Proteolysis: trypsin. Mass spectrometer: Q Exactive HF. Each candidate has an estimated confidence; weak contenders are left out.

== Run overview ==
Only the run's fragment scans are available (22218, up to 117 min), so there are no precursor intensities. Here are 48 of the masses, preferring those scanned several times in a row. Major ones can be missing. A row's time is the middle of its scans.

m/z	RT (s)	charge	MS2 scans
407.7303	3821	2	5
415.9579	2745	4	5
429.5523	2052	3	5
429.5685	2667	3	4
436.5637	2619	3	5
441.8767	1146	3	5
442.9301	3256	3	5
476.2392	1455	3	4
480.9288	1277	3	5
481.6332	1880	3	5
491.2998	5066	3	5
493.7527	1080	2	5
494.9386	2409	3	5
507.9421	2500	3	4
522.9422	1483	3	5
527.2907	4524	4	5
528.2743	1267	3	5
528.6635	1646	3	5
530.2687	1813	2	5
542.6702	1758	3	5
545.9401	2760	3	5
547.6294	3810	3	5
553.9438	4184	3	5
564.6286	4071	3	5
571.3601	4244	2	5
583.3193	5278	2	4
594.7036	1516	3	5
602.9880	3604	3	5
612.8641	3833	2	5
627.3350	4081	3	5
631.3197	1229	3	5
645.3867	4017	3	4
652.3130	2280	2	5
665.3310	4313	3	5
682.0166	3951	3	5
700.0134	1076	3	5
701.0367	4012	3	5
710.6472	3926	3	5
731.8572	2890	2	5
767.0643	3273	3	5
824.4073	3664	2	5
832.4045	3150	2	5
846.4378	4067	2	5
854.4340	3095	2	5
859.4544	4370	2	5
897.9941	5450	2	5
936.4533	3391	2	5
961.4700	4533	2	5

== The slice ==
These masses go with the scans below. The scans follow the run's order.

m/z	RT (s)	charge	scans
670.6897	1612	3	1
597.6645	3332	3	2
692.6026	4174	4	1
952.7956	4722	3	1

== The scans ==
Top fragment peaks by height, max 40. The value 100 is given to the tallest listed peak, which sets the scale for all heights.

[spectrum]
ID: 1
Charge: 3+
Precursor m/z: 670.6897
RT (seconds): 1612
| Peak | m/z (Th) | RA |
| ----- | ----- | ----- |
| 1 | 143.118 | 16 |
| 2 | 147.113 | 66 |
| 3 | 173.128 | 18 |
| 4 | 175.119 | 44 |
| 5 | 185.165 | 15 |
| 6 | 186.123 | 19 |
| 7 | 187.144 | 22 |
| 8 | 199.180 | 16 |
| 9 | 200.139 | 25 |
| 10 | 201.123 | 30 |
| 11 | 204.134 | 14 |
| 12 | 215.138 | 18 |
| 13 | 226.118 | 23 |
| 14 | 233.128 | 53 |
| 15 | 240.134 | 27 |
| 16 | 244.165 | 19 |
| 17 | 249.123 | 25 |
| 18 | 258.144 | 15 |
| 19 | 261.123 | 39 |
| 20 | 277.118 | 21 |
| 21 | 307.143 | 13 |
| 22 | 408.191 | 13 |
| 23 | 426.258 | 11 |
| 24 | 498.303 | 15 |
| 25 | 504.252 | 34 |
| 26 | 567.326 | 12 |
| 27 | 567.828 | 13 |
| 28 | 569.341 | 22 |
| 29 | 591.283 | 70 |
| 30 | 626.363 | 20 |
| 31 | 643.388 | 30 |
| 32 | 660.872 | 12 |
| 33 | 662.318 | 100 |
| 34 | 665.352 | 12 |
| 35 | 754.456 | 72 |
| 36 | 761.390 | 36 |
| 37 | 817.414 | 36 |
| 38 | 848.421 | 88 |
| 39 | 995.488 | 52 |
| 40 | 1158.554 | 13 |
Marked peaks:
y1 +R 175.12
y6 504.25
y7 +S 591.28
y8 +A 662.32
y9 +V 761.39
y10 +S 848.42
y11 +F 995.49
y12 +Y 1158.55
b4 498.30
b5 +A 569.34
b6 +G 626.36
b7 +K 754.46
b8²⁺ +P 426.26
int GK 186.12
int PY-CO 233.13
int SVA-H2O 240.13
int SVA 258.14
int PY 261.12
int PYF 408.19
Best candidate: ERVLAGKPYFSVASGGGTGR at M+1 (prob. 99%)

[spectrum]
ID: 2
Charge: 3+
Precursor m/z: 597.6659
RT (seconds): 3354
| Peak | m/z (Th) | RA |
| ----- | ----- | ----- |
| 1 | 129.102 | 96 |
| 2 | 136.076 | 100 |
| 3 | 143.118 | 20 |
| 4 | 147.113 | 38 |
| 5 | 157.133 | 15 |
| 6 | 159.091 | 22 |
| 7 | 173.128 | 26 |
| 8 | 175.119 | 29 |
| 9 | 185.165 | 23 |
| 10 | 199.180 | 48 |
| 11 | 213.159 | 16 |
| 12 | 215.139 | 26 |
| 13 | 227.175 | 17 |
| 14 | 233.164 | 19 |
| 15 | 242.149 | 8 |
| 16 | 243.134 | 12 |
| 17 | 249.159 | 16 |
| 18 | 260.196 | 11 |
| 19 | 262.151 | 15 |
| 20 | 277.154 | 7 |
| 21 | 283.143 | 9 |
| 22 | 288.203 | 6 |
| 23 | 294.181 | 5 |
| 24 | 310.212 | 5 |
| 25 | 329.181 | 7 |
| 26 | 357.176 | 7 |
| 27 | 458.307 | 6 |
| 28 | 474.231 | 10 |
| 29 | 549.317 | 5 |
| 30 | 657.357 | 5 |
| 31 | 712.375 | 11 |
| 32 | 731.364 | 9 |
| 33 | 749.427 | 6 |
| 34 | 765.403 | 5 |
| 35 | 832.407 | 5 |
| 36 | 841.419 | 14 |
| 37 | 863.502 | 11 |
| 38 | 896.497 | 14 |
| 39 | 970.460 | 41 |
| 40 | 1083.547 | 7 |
Marked peaks: no assignments
Best candidate: unassigned

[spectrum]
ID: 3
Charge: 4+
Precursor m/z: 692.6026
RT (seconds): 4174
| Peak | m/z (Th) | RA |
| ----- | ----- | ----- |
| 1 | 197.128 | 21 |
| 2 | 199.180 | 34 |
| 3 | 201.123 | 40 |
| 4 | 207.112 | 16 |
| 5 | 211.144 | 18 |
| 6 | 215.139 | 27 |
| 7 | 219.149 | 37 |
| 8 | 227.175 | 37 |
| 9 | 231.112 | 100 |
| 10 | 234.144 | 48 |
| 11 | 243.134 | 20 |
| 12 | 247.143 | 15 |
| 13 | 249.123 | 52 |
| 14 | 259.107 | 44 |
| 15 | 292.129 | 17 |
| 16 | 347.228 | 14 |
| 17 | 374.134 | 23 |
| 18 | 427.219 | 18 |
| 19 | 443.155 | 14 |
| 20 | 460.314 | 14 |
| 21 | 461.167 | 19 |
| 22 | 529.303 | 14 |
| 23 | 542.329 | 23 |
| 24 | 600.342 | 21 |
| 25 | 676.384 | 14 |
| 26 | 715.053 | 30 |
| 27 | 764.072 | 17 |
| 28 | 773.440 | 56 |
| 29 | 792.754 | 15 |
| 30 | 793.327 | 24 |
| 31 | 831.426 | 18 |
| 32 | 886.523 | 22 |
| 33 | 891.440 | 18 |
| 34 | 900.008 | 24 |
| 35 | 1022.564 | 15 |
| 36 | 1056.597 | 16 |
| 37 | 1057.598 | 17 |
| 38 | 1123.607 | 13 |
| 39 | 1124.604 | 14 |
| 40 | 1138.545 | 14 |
Marked peaks:
y2 +SK 234.14
y3 +I 347.23
y4 +I 460.31
y6 +TD 676.38
y7 +P 773.44
y8 +L 886.52
y17²⁺ 900.01
y17³⁺ 600.34
y22³⁺ 792.75
b2-H2O 259.11
b3-H2O 374.13
b4-H2O 461.17
a2 249.12
int LPTD 427.22
Best candidate: EFDSFDEVHGLYSGGIKLPTDIISK (prob. 90%)

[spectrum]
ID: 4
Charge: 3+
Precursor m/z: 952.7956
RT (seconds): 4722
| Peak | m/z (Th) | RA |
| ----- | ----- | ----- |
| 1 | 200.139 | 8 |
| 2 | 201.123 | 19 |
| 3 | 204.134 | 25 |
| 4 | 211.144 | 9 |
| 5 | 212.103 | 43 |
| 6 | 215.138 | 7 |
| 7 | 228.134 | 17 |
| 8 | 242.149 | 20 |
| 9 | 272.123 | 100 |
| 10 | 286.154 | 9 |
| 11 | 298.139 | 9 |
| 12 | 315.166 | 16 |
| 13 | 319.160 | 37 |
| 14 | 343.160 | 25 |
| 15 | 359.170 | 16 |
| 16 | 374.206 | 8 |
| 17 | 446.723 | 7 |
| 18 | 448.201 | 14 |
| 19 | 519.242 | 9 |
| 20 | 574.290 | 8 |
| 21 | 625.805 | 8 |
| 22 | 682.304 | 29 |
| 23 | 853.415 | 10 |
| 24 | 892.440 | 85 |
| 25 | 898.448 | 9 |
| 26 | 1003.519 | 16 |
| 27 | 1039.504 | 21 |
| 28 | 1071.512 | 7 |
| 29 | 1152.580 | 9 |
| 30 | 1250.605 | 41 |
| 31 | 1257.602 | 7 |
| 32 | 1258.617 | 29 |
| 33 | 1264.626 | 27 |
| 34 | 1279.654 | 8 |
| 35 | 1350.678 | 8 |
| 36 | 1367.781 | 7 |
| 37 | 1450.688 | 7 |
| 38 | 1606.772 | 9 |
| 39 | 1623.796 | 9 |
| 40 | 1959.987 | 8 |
Marked peaks:
y2 +GK 204.13
y3 +N(deam) 319.16
y4 +E 448.20
y5 +A 519.24
y6 +Y 682.30
y8 +PI 892.44
y8²⁺ 446.72
y9 +F 1039.50
y11 +PN 1250.61
y11²⁺ 625.81
b3 +GVD 272.12
b4 +A 343.16
b16 1606.77
a4 315.17
int PI 211.14
int NP 212.10
int FNP 359.17
int PIY 374.21
int PIYAE 574.29
Best candidate: GVDAPGGVLEHALEFNPNFPIYAEN(deam)GK (prob. 90%)

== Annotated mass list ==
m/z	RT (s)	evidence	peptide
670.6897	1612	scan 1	ERVLAGKPYFSVASGGGTGR at M+1
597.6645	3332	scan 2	unknown
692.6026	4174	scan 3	EFDSFDEVHGLYSGGIKLPTDIISK
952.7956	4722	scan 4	GVDAPGGVLEHALEFNPNFPIYAEN(deam)GK